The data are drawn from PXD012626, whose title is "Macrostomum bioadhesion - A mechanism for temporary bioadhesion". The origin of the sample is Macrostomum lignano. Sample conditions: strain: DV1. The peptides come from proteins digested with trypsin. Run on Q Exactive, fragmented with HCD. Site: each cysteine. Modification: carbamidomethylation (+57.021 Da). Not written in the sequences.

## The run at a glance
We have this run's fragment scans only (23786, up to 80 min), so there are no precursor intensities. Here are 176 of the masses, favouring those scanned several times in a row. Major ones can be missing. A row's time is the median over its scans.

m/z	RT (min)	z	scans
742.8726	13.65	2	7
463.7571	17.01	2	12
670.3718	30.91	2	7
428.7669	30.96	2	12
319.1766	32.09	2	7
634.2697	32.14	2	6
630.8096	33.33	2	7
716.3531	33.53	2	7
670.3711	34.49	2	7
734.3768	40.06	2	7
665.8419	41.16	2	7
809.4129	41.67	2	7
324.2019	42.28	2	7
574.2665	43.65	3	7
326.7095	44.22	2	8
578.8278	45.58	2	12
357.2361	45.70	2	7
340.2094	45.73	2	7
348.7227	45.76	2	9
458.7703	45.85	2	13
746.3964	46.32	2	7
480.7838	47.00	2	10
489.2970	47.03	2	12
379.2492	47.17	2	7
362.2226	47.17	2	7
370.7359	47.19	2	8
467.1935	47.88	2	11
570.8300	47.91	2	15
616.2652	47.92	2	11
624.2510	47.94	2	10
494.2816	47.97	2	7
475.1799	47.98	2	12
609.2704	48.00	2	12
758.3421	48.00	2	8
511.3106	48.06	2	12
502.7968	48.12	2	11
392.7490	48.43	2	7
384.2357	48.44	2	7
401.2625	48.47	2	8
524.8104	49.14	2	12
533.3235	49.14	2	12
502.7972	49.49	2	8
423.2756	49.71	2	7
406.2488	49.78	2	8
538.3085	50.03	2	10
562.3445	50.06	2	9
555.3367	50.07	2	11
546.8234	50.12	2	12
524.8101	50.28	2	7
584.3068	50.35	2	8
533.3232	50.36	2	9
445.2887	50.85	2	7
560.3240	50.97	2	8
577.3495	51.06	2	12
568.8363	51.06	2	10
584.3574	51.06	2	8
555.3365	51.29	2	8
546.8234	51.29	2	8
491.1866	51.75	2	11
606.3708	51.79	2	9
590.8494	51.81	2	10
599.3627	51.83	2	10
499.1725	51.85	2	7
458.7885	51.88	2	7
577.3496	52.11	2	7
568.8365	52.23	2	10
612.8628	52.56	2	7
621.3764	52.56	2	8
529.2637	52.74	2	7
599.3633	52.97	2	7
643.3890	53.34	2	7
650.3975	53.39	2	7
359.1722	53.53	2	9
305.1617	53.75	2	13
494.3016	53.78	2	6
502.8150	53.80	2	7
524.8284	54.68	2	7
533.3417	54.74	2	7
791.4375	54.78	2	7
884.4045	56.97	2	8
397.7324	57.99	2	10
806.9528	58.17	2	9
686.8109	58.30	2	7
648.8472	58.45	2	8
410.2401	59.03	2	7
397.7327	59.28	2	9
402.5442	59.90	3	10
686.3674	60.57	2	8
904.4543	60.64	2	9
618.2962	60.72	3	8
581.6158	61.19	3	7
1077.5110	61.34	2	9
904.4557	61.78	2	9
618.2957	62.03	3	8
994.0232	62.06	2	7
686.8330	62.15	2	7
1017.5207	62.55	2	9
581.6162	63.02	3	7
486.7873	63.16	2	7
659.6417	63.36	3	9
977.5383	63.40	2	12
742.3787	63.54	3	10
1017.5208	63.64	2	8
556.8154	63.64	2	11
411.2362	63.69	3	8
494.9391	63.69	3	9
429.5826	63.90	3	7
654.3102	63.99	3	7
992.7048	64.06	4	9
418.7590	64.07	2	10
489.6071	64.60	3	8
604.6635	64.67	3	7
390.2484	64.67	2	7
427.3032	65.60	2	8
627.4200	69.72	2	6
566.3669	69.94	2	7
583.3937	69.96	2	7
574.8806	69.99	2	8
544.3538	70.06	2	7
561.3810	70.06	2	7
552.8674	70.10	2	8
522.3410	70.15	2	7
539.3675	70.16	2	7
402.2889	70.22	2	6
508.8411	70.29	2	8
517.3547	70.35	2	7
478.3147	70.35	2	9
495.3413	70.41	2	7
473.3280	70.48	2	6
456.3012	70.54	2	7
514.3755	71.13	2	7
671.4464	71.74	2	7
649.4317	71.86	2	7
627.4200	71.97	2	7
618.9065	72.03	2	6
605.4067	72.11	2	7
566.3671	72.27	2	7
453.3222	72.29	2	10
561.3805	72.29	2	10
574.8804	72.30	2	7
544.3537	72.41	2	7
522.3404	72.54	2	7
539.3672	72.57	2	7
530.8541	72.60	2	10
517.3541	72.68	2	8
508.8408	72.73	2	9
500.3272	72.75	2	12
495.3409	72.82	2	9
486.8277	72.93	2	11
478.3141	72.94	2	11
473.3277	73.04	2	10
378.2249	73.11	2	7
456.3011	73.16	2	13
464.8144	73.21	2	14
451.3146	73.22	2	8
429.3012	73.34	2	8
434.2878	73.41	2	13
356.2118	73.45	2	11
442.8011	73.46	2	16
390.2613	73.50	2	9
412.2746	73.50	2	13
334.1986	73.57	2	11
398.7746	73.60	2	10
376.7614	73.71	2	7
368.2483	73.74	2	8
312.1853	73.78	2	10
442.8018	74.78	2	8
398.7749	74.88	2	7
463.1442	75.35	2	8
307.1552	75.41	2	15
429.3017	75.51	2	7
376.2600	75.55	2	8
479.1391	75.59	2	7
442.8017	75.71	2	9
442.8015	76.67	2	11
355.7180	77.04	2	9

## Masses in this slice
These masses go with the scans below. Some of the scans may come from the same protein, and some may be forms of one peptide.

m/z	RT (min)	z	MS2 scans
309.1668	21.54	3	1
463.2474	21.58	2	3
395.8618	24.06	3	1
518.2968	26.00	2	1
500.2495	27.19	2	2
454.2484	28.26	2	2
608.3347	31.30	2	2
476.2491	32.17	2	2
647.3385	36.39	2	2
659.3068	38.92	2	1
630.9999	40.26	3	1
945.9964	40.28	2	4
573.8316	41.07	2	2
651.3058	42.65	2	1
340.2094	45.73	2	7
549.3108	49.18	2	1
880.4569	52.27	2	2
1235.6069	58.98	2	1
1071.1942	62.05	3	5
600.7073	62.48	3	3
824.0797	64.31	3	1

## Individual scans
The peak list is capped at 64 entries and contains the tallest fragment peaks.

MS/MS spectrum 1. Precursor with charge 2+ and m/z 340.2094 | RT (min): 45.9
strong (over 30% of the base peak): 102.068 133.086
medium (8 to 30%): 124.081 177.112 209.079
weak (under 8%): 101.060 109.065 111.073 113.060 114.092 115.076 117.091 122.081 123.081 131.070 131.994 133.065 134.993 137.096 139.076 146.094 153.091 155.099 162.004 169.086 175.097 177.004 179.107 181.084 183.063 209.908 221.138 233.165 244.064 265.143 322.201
Identified fragments: nothing assigned
Match: no confident match

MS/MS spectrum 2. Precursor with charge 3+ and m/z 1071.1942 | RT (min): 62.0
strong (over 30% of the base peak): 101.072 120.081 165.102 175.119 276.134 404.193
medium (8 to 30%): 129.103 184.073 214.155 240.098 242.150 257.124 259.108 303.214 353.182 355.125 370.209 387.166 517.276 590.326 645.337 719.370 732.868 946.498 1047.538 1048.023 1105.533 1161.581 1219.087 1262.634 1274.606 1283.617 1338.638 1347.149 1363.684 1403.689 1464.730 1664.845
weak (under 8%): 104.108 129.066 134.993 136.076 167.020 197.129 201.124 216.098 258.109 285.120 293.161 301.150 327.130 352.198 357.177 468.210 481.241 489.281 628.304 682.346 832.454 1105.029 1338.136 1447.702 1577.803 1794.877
Identified fragments: nothing assigned
Match: no peptide assigned

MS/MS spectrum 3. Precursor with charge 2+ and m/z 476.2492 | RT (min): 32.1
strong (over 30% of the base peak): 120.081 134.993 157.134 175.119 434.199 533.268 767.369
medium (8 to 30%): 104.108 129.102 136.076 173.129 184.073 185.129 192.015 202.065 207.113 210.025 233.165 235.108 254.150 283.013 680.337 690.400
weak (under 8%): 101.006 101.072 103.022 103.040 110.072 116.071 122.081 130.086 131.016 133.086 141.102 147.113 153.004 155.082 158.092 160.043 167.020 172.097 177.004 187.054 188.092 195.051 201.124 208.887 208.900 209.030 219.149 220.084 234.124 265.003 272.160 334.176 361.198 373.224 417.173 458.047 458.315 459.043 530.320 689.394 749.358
Identified fragments: 175.12 y1, 434.20 y4, 533.27 y5, 680.34 y6, 767.37 y7, 185.13 b2, 272.16 b3, 158.09 y1-NH3, 417.17 y4-NH3, 749.36 y7-H2O, 254.15 b3-H2O, 157.13 a2, 173.13 int. IS-CO, 201.12 int. IS, 207.11 int. SF-CO, 235.11 int. SF, 334.18 int. SFV, 120.08 F immonium
Match: AISFVGSDR
Certainty: 99%

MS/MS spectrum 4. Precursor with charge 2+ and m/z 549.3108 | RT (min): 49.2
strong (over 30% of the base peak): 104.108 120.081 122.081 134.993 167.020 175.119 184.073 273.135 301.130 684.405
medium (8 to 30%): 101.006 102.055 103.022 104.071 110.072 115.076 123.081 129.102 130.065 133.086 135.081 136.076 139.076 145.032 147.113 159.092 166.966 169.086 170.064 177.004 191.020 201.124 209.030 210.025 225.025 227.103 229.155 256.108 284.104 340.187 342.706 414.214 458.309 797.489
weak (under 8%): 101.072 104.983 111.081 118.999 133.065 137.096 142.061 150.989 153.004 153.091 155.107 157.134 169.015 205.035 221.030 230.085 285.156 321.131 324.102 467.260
Identified fragments: 175.12 y1, 458.31 y4, 684.41 y6, 342.71 y6²⁺, 797.49 y7, 301.13 b2, 414.21 b3, 284.10 b2-NH3, 273.14 a2, 340.19 int. LPE, 102.06 E immonium, 159.09 W immonium
Match: NWLPEIVAR
Certainty: 95%

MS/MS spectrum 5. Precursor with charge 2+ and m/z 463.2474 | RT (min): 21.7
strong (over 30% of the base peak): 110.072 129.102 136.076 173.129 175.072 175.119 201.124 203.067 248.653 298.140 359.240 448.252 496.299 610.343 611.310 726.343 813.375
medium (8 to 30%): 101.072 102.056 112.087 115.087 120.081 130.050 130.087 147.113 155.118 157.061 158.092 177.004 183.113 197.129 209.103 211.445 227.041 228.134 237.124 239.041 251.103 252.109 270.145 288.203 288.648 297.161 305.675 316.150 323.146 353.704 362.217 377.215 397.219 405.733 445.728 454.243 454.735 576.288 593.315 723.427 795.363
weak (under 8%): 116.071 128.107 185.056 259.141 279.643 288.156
Identified fragments: 175.12 y1, 288.20 y2, 359.24 y3, 496.30 y4, 248.65 y4²⁺, 610.34 y5, 305.68 y5²⁺, 723.43 y6, 362.22 y6²⁺, 405.73 y7²⁺, 203.07 b2, 316.15 b3, 158.09 y1-NH3, 593.32 y5-NH3, 297.16 y5-NH3²⁺, 353.70 y6-NH3²⁺, 397.22 y7-NH3²⁺, 185.06 b2-H2O, 298.14 b3-H2O, 175.07 a2, 288.16 a3, 454.24 precursor-H2O²⁺, 454.74 precursor-NH3²⁺, 173.13 int. SL-CO, 183.11 int. SL-H2O, 201.12 int. SL, 209.10 int. HA, 228.13 int. LN, 252.11 int. NH, 323.15 int. NHA, 110.07 H immonium, 112.09 R-NH3 immonium
Match: DSLNHALR
Certainty: 99%

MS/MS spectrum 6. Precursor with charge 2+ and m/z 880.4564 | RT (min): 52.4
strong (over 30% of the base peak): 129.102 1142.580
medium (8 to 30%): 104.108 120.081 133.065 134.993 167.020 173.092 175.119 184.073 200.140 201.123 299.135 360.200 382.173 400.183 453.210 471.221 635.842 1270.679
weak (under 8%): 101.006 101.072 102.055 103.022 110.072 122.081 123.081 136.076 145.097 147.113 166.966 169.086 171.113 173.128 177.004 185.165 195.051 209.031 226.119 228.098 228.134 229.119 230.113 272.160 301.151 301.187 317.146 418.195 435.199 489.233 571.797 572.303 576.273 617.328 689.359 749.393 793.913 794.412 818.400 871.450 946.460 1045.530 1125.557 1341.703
Identified fragments: nothing assigned
Match: no confident match
A peptide near this m/z would explain some peaks: TAGSTAKPVQEISEAGGR/2 at m/z 879.96, with 173.09 b2, 175.12 y1, 230.11 b3, 317.15 b4, 360.20 y4, 418.20 b5, 489.23 b6, 576.27 y6, 617.33 b7, 689.36 y7, 818.40 y8, 946.46 y9, 1045.53 y10, 1142.58 y11, 1270.68 y12, 1341.70 y13

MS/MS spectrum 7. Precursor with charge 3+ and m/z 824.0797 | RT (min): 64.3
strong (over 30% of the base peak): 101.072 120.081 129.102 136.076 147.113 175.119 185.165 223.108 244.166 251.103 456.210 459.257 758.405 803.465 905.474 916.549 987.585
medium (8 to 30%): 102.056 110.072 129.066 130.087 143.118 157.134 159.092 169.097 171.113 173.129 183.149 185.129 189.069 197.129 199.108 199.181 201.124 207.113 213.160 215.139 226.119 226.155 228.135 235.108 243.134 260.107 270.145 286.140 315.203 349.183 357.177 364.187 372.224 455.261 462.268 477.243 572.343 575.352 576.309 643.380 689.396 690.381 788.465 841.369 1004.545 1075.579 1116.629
Identified fragments: 147.11 y1, 244.17 y2, 315.20 y3, 372.22 y4, 459.26 y5, 572.34 y6, 643.38 y7, 758.41 y8, 905.47 y9, 1004.55 y10, 1075.58 y11, 251.10 b2, 364.19 b3, 841.37 b7, 129.10 y1-H2O, 130.09 y1-NH3, 226.16 y2-H2O, 223.11 a2, 226.12 int. GAP, 270.15 int. PTA, 286.14 int. ADV, 357.18 int. AADV, 456.21 int. PTAAD, 101.07 Q immonium, 102.06 E immonium, 120.08 F immonium, 136.08 Y immonium
Match: SYIEGYQPTAADVAVFDALSGAPK
Certainty: 99%

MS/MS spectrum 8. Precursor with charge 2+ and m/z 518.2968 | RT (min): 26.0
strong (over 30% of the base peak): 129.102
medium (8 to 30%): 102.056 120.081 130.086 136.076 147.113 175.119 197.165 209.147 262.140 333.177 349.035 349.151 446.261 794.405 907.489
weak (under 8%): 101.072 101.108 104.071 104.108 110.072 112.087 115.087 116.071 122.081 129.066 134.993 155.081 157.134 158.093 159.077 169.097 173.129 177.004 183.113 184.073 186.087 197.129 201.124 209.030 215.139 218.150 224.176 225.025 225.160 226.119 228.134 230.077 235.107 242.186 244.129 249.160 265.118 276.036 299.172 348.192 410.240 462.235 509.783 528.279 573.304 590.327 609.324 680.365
Identified fragments: 147.11 y1, 262.14 y2, 333.18 y3, 446.26 y4, 609.32 y5, 680.37 y6, 794.41 y7, 907.49 y8, 242.19 b2, 590.33 b5, 129.10 y1-H2O, 130.09 y1-NH3, 244.13 y2-H2O, 224.18 b2-H2O, 225.16 b2-NH3, 410.24 b4-NH3, 573.30 b5-NH3, 101.11 a1, 509.78 precursor-NH3²⁺, 299.17 int. LNA, 348.19 int. AYL, 349.15 int. NAY, 462.24 int. LNAY, 136.08 Y immonium
Match: KLNAYLADK
Certainty: 99%

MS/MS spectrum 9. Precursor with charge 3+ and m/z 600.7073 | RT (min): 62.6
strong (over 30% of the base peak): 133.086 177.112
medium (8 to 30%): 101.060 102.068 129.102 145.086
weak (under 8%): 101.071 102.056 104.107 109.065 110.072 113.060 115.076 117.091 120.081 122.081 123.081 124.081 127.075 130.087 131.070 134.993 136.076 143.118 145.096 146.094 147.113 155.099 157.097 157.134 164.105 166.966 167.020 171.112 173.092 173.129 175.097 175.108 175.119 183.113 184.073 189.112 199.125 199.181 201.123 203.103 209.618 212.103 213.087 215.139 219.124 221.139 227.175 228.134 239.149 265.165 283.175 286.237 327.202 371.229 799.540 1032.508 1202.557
Identified fragments: nothing assigned
Match: no confident match

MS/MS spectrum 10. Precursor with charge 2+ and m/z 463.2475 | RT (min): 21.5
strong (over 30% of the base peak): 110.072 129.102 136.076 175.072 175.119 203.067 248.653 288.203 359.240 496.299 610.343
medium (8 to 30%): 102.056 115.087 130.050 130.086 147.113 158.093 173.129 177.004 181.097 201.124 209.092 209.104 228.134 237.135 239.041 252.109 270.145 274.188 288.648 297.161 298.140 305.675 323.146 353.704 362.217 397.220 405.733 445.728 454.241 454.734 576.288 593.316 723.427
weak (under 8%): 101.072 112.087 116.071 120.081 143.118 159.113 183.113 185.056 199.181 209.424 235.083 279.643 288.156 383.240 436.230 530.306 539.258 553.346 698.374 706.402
The same precursor as scan 5 and at about the same time. Shared peaks include scan 5's y3, y4, y4²⁺, y5, y5²⁺, y6, y6²⁺ and y7²⁺.
Identified fragments: 175.12 y1, 288.20 y2, 359.24 y3, 496.30 y4, 248.65 y4²⁺, 610.34 y5, 305.68 y5²⁺, 723.43 y6, 362.22 y6²⁺, 405.73 y7²⁺, 203.07 b2, 158.09 y1-NH3, 593.32 y5-NH3, 297.16 y5-NH3²⁺, 706.40 y6-NH3, 353.70 y6-NH3²⁺, 397.22 y7-NH3²⁺, 185.06 b2-H2O, 298.14 b3-H2O, 175.07 a2, 288.16 a3, 454.24 precursor-H2O²⁺, 454.73 precursor-NH3²⁺, 173.13 int. SL-CO, 183.11 int. SL-H2O, 201.12 int. SL, 209.10 int. HA, 228.13 int. LN, 252.11 int. NH, 323.15 int. NHA, 436.23 int. LNHA, 110.07 H immonium, 112.09 R-NH3 immonium
Match: DSLNHALR
Certainty: 99%

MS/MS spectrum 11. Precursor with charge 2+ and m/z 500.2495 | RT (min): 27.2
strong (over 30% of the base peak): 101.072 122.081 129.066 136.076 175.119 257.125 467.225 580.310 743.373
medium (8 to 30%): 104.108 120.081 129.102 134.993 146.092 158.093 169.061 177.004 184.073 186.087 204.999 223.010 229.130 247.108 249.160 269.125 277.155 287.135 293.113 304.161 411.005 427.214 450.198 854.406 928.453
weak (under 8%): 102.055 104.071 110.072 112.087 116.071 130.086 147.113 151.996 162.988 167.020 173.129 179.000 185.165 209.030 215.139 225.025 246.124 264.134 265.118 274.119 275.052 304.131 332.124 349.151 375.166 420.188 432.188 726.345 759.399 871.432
Identified fragments: 175.12 y1, 304.16 y2, 467.23 y3, 580.31 y4, 743.37 y5, 871.43 y6, 928.45 y7, 129.07 b2, 257.13 b3, 420.19 b4, 158.09 y1-NH3, 287.14 y2-NH3, 450.20 y3-NH3, 726.35 y5-NH3, 854.41 y6-NH3, 427.21 y6-H2O²⁺, 101.07 a2, 229.13 a3, 186.09 int. GQ, 249.16 int. YI-CO, 265.12 int. YE-CO, 277.16 int. YI, 293.11 int. YE, 349.15 int. GQY, 102.06 E immonium, 112.09 R-NH3 immonium, 136.08 Y immonium
Match: AGQYIYER
Certainty: 99%

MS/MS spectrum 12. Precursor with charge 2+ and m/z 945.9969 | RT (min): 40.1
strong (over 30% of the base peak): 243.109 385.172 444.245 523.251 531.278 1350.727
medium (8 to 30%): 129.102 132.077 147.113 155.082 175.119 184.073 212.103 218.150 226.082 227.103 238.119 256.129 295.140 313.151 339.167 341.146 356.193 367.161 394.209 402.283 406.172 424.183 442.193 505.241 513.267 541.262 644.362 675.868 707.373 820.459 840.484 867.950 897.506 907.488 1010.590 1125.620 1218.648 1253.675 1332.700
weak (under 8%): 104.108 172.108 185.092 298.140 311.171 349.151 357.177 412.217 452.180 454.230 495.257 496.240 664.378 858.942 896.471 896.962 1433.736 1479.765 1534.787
Identified fragments: 147.11 y1, 218.15 y2, 444.25 y4, 531.28 y5, 644.36 y6, 840.48 y8, 897.51 y9, 1010.59 y10, 1125.62 y11, 1253.68 y13, 1350.73 y14, 675.87 y14²⁺, 1479.77 y15, 867.95 y18²⁺, 311.17 b4, 412.22 b5, 541.26 b6, 513.27 y5-H2O, 858.94 y18-H2O²⁺, 394.21 b5-H2O, 523.25 b6-H2O, 129.10 a2, 155.08 int. GP, 185.09 int. SP, 212.10 int. GPG, 227.10 int. EP, 238.12 int. PGT-H2O, 256.13 int. PGT, 298.14 int. PEA, 313.15 int. GPGT, 341.15 int. PGAD, 357.18 int. GADL, 385.17 int. PGTE, 454.23 int. PGADL
Match: VGPGTEPGADLGPVISPEAK
Certainty: 99%
Probably co-isolated: NQLTTNPENTIFDVKR/2 at m/z 945.49, with 175.12 y1, 243.11 b2, 356.19 b3, 402.28 y3, 664.38 y5, 1218.65 y10, 1332.70 y11, 1433.74 y12, 1534.79 y13

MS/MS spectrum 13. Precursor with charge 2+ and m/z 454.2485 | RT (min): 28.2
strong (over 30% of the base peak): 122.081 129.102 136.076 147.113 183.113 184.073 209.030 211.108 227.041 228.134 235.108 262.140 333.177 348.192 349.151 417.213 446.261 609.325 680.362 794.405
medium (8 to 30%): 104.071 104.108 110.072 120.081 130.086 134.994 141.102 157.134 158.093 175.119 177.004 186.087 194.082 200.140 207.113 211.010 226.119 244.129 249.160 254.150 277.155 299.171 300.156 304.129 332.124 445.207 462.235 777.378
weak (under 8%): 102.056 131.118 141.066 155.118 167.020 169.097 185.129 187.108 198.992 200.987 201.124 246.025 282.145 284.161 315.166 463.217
Compared with scan 8, the neutral mass is about 128.10 Da lighter. Recurring here: scan 8's y1, y2, y3, y4, y5, y6 and y7. Moved by the same mass: scan 8's b5 to 462.24 (b4 here).
Identified fragments: 147.11 y1, 262.14 y2, 333.18 y3, 446.26 y4, 609.33 y5, 680.36 y6, 794.41 y7, 228.13 b2, 299.17 b3, 462.24 b4, 129.10 y1-H2O, 130.09 y1-NH3, 244.13 y2-H2O, 315.17 y3-H2O, 777.38 y7-NH3, 211.11 b2-NH3, 282.15 b3-NH3, 445.21 b4-NH3, 200.14 a2, 157.13 int. LA-CO, 158.09 int. NA-CO, 185.13 int. LA, 186.09 int. NA, 207.11 int. AY-CO, 235.11 int. AY, 249.16 int. YL-CO, 277.16 int. YL, 300.16 int. LAD, 348.19 int. AYL, 349.15 int. NAY, 463.22 int. YLAD, 136.08 Y immonium
Match: LNAYLADK
Certainty: 99%

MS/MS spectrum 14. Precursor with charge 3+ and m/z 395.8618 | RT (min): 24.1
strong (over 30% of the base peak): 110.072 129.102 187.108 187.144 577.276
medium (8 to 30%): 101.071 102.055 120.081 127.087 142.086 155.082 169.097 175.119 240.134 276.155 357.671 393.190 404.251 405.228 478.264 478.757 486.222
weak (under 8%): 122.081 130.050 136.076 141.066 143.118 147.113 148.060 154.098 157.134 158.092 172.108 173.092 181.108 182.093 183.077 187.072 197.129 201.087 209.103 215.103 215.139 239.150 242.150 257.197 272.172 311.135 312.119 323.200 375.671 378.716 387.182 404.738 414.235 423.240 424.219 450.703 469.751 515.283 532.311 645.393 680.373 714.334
Identified fragments: 175.12 y1, 405.23 y3, 577.28 y5, 714.33 y6, 357.67 y6²⁺, 393.19 y7²⁺, 450.70 y8²⁺, 486.22 y9²⁺, 215.14 b2, 158.09 y1-NH3, 197.13 b2-H2O, 187.14 a2, 110.07 H immonium
Match: TLADAHGDVMR
Certainty: 99%

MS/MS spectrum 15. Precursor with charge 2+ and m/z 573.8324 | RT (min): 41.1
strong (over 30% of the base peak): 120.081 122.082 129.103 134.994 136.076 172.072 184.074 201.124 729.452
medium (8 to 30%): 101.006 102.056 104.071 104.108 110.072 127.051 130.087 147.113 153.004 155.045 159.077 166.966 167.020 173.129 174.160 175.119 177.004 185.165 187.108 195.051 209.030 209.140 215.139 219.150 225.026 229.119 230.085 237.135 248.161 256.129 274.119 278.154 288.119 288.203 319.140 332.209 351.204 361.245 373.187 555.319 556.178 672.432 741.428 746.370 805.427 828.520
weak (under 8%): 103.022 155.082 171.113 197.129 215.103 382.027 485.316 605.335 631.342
Identified fragments: 147.11 y1, 248.16 y2, 361.25 y3, 672.43 y6, 729.45 y7, 828.52 y8, 172.07 b2, 319.14 b3, 129.10 y1-H2O, 130.09 y1-NH3, 155.05 b2-NH3, 256.13 int. GPT, 120.08 F immonium
Match: GNFVGPTILTK
Certainty: 99%

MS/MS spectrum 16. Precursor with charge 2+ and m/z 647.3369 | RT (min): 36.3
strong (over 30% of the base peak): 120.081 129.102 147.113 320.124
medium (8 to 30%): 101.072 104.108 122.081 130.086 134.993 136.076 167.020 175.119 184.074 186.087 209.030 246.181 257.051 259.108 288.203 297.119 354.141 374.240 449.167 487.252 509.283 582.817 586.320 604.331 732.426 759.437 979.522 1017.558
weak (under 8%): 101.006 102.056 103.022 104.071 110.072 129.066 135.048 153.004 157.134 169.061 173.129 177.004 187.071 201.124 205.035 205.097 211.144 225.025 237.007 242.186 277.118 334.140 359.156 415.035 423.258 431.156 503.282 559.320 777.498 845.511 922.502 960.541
Identified fragments: 147.11 y1, 246.18 y2, 374.24 y4, 503.28 y5, 604.33 y6, 732.43 y7, 845.51 y8, 423.26 y8²⁺, 960.54 y9, 1017.56 y10, 509.28 y10²⁺, 582.82 y11²⁺, 277.12 b2, 334.14 b3, 449.17 b4, 129.10 y1-H2O, 130.09 y1-NH3, 586.32 y6-H2O, 259.11 b2-H2O, 431.16 b4-H2O, 102.06 a1, 101.07 int. GA-CO, 129.07 int. GA, 205.10 int. FG, 242.19 int. LK, 320.12 int. FGD, 359.16 int. TEGA, 120.08 F immonium
Match: [Acetyl]-SFGDLKTEGAVK
Certainty: 99%
Probably co-isolated: EGQGYISAAELR/2 at m/z 647.33, with 175.12 y1, 187.07 b2, 288.20 y2, 559.32 y5, 759.44 y7, 922.50 y8, 979.52 y9

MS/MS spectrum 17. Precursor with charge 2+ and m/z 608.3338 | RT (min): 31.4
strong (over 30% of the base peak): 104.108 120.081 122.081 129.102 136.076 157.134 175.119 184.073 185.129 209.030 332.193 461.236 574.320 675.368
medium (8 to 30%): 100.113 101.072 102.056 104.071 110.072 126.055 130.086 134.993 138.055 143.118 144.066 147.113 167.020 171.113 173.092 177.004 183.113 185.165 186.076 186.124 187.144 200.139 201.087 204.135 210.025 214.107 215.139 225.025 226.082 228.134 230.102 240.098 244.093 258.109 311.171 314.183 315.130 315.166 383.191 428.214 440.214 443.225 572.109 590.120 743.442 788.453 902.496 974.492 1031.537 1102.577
Identified fragments: 147.11 y1, 204.14 y2, 332.19 y3, 461.24 y4, 574.32 y5, 675.37 y6, 788.45 y7, 902.50 y8, 1031.54 y9, 1102.58 y10, 185.13 b2, 428.21 b4, 129.10 y1-H2O, 130.09 y1-NH3, 186.12 y2-H2O, 314.18 y3-H2O, 315.17 y3-NH3, 443.23 y4-H2O, 157.13 a2, 315.13 int. AEN, 101.07 Q immonium, 102.06 E immonium
Match: LAENITLEQGK
Certainty: 99%

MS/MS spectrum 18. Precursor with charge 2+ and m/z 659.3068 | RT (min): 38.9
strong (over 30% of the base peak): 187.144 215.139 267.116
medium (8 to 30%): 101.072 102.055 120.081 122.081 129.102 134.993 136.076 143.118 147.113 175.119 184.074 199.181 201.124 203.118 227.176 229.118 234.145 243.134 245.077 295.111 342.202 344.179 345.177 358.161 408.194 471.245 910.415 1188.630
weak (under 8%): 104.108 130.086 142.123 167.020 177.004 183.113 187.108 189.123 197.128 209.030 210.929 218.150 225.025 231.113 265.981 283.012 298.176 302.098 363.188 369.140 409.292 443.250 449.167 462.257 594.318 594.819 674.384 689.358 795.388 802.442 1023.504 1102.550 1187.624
Identified fragments: 147.11 y1, 234.15 y2, 363.19 y3, 462.26 y4, 795.39 y7, 910.42 y8, 1023.50 y9, 295.11 b2, 408.19 b3, 129.10 y1-H2O, 130.09 y1-NH3, 345.18 y3-H2O, 231.11 b2-CH4SO, 267.12 a2, 302.10 int. DGE, 449.17 int. DGEF, 102.06 E immonium, 120.08 F immonium
Match: M[Oxidation]FIDGEFVESK
Certainty: 99%

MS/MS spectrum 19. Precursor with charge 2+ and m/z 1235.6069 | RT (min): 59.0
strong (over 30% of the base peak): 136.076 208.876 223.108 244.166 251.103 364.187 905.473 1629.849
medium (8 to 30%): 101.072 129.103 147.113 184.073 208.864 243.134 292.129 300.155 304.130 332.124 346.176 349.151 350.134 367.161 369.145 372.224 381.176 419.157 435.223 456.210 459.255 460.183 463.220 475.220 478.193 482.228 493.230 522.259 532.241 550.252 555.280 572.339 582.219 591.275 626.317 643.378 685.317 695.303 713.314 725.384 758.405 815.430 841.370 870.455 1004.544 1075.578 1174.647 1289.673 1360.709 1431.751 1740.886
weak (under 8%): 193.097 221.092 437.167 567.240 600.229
The same neutral mass as scan 7, in a different charge state, but 5 min earlier. The peaks in common include scan 7's y4, y5, y6, y7, y8, y9, y10 and y11.
Identified fragments: 147.11 y1, 244.17 y2, 372.22 y4, 459.26 y5, 572.34 y6, 643.38 y7, 758.41 y8, 905.47 y9, 1004.54 y10, 1075.58 y11, 1174.65 y12, 1289.67 y13, 1360.71 y14, 1431.75 y15, 1629.85 y17, 815.43 y17²⁺, 251.10 b2, 364.19 b3, 493.23 b4, 550.25 b5, 713.31 b6, 841.37 b7, 129.10 y1-H2O, 1740.89 y18-NH3, 870.46 y18-H2O²⁺, 346.18 b3-H2O, 475.22 b4-H2O, 532.24 b5-H2O, 695.30 b6-H2O, 223.11 a2, 522.26 a5, 685.32 a6, 193.10 int. GY-CO, 221.09 int. GY, 243.13 int. IE, 292.13 int. YQ, 300.16 int. IEG, 332.12 int. EGY-H2O, 349.15 int. GYQ, 350.13 int. EGY, 456.21 int. PTAAD, 463.22 int. YIEG, 478.19 int. EGYQ, 555.28 int. PTAADV, 101.07 Q immonium, 136.08 Y immonium
Match: SYIEGYQPTAADVAVFDALSGAPK
Certainty: 99%

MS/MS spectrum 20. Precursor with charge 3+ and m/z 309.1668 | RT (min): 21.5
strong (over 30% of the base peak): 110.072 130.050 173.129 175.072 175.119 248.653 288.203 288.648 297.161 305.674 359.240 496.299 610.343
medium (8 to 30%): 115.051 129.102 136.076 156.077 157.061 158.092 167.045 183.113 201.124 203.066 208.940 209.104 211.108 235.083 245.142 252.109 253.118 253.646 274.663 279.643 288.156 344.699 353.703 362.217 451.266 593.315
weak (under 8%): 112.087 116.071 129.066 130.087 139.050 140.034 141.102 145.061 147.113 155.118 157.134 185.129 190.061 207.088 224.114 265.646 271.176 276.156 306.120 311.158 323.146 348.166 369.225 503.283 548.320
The same neutral mass as scan 5, at another charge and at about the same time. Recurring here: that scan's y1, y2, y3, y4, y4²⁺, y5, y5²⁺ and y6²⁺.
Identified fragments: 175.12 y1, 288.20 y2, 359.24 y3, 496.30 y4, 248.65 y4²⁺, 610.34 y5, 305.67 y5²⁺, 362.22 y6²⁺, 203.07 b2, 158.09 y1-NH3, 271.18 y2-NH3, 593.32 y5-NH3, 297.16 y5-NH3²⁺, 353.70 y6-NH3²⁺, 175.07 a2, 288.16 a3, 157.13 int. AL-CO, 173.13 int. SL-CO, 183.11 int. SL-H2O, 185.13 int. AL, 201.12 int. SL, 209.10 int. HA, 224.11 int. NH-CO, 252.11 int. NH, 323.15 int. NHA, 110.07 H immonium, 112.09 R-NH3 immonium
Match: DSLNHALR
Certainty: 99%

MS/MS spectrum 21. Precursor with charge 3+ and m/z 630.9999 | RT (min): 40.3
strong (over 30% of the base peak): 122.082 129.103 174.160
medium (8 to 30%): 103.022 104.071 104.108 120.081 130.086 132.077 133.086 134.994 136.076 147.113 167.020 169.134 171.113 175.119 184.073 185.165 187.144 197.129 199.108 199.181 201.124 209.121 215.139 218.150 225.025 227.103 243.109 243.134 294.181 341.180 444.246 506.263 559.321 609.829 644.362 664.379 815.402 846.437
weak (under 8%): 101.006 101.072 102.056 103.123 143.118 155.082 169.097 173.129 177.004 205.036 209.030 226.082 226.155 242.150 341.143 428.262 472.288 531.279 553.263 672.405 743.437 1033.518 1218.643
The same neutral mass as scan 12, at another charge and at about the same time. Recurring here: that scan's y1, y2, y4, y5 and y6.
Identified fragments: 147.11 y1, 218.15 y2, 444.25 y4, 531.28 y5, 644.36 y6, 743.44 y7, 130.09 y1-NH3, 201.12 y2-NH3, 129.10 a2, 226.16 a3, 102.06 E immonium
Match: VGPGTEPGADLGPVISPEAK
Certainty: 90%

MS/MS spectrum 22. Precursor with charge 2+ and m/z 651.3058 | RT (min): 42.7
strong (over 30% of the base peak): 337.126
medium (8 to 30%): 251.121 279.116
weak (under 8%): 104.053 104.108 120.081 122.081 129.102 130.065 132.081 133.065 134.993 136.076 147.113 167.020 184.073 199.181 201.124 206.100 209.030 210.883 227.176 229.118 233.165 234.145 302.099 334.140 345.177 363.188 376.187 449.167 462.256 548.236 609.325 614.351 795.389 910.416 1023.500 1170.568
Relative to scan 18, the neutral mass is about 16.00 Da lighter. Shared peaks include scan 18's y1, y2, y3, y4, y7, y8 and y9. Shifted by that mass: scan 18's b2 to 279.12.
Identified fragments: 147.11 y1, 234.15 y2, 363.19 y3, 462.26 y4, 609.33 y5, 795.39 y7, 910.42 y8, 1023.50 y9, 1170.57 y10, 279.12 b2, 129.10 y1-H2O, 345.18 y3-H2O, 251.12 a2, 302.10 int. DGE, 334.14 int. GEF, 376.19 int. FID, 449.17 int. DGEF, 104.05 M immonium, 120.08 F immonium
Match: MFIDGEFVESK
Certainty: 99%

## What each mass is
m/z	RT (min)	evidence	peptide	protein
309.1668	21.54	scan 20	DSLNHALR	Elongation factor 1-beta (A0A1I8J926)
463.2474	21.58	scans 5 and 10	DSLNHALR	Elongation factor 1-beta (A0A1I8J926)
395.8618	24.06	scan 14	TLADAHGDVMR	methylmalonate-semialdehyde dehydrogenase (CoA acylating) (A0A1I8HRT1)
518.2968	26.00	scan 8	KLNAYLADK	Elongation factor 1-beta (A0A1I8J926)
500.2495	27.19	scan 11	AGQYIYER	methylmalonate-semialdehyde dehydrogenase (CoA acylating) (A0A1I8HRT1)
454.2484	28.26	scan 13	LNAYLADK	Elongation factor 1-beta (A0A1I8J926)
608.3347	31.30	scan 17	LAENITLEQGK	methylmalonate-semialdehyde dehydrogenase (CoA acylating) (A0A1I8HRT1)
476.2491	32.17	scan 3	AISFVGSDR	methylmalonate-semialdehyde dehydrogenase (CoA acylating) (A0A1I8HRT1)
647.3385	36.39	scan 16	[Acetyl]-SFGDLKTEGAVK	Elongation factor 1-beta (A0A1I8J926)
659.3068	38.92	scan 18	M[Oxidation]FIDGEFVESK	methylmalonate-semialdehyde dehydrogenase (CoA acylating) (A0A1I8HRT1)
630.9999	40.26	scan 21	VGPGTEPGADLGPVISPEAK	methylmalonate-semialdehyde dehydrogenase (CoA acylating) (A0A1I8HRT1)
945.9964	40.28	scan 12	VGPGTEPGADLGPVISPEAK	methylmalonate-semialdehyde dehydrogenase (CoA acylating) (A0A1I8HRT1)
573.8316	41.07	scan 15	GNFVGPTILTK	methylmalonate-semialdehyde dehydrogenase (CoA acylating) (A0A1I8HRT1)
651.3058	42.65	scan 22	MFIDGEFVESK	methylmalonate-semialdehyde dehydrogenase (CoA acylating) (A0A1I8HRT1)
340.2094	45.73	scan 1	likely a PEG-type polymer or detergent, one of a series 44.026 Da apart in neutral mass	-
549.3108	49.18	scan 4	NWLPEIVAR	methylmalonate-semialdehyde dehydrogenase (CoA acylating) (A0A1I8HRT1)
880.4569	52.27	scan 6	unknown	-
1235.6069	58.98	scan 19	SYIEGYQPTAADVAVFDALSGAPK	Elongation factor 1-beta (A0A1I8J926)
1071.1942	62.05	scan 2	unknown	-
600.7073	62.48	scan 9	unknown	-
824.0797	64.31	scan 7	SYIEGYQPTAADVAVFDALSGAPK	Elongation factor 1-beta (A0A1I8J926)

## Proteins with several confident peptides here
- Scans 3, 4, 11, 12, 14, 15, 17, 18, 21 and 22: 8 peptides of methylmalonate-semialdehyde dehydrogenase (CoA acylating) (A0A1I8HRT1). These scans cover residues 27-37, 104-125, 241-257, 316-324, 330-349 and 381-391 of its 519 residues.
- Scans 5, 7, 8, 10, 13, 16, 19 and 20: 5 peptides of Elongation factor 1-beta (A0A1I8J926). These scans cover residues 2-54 of its 424 residues.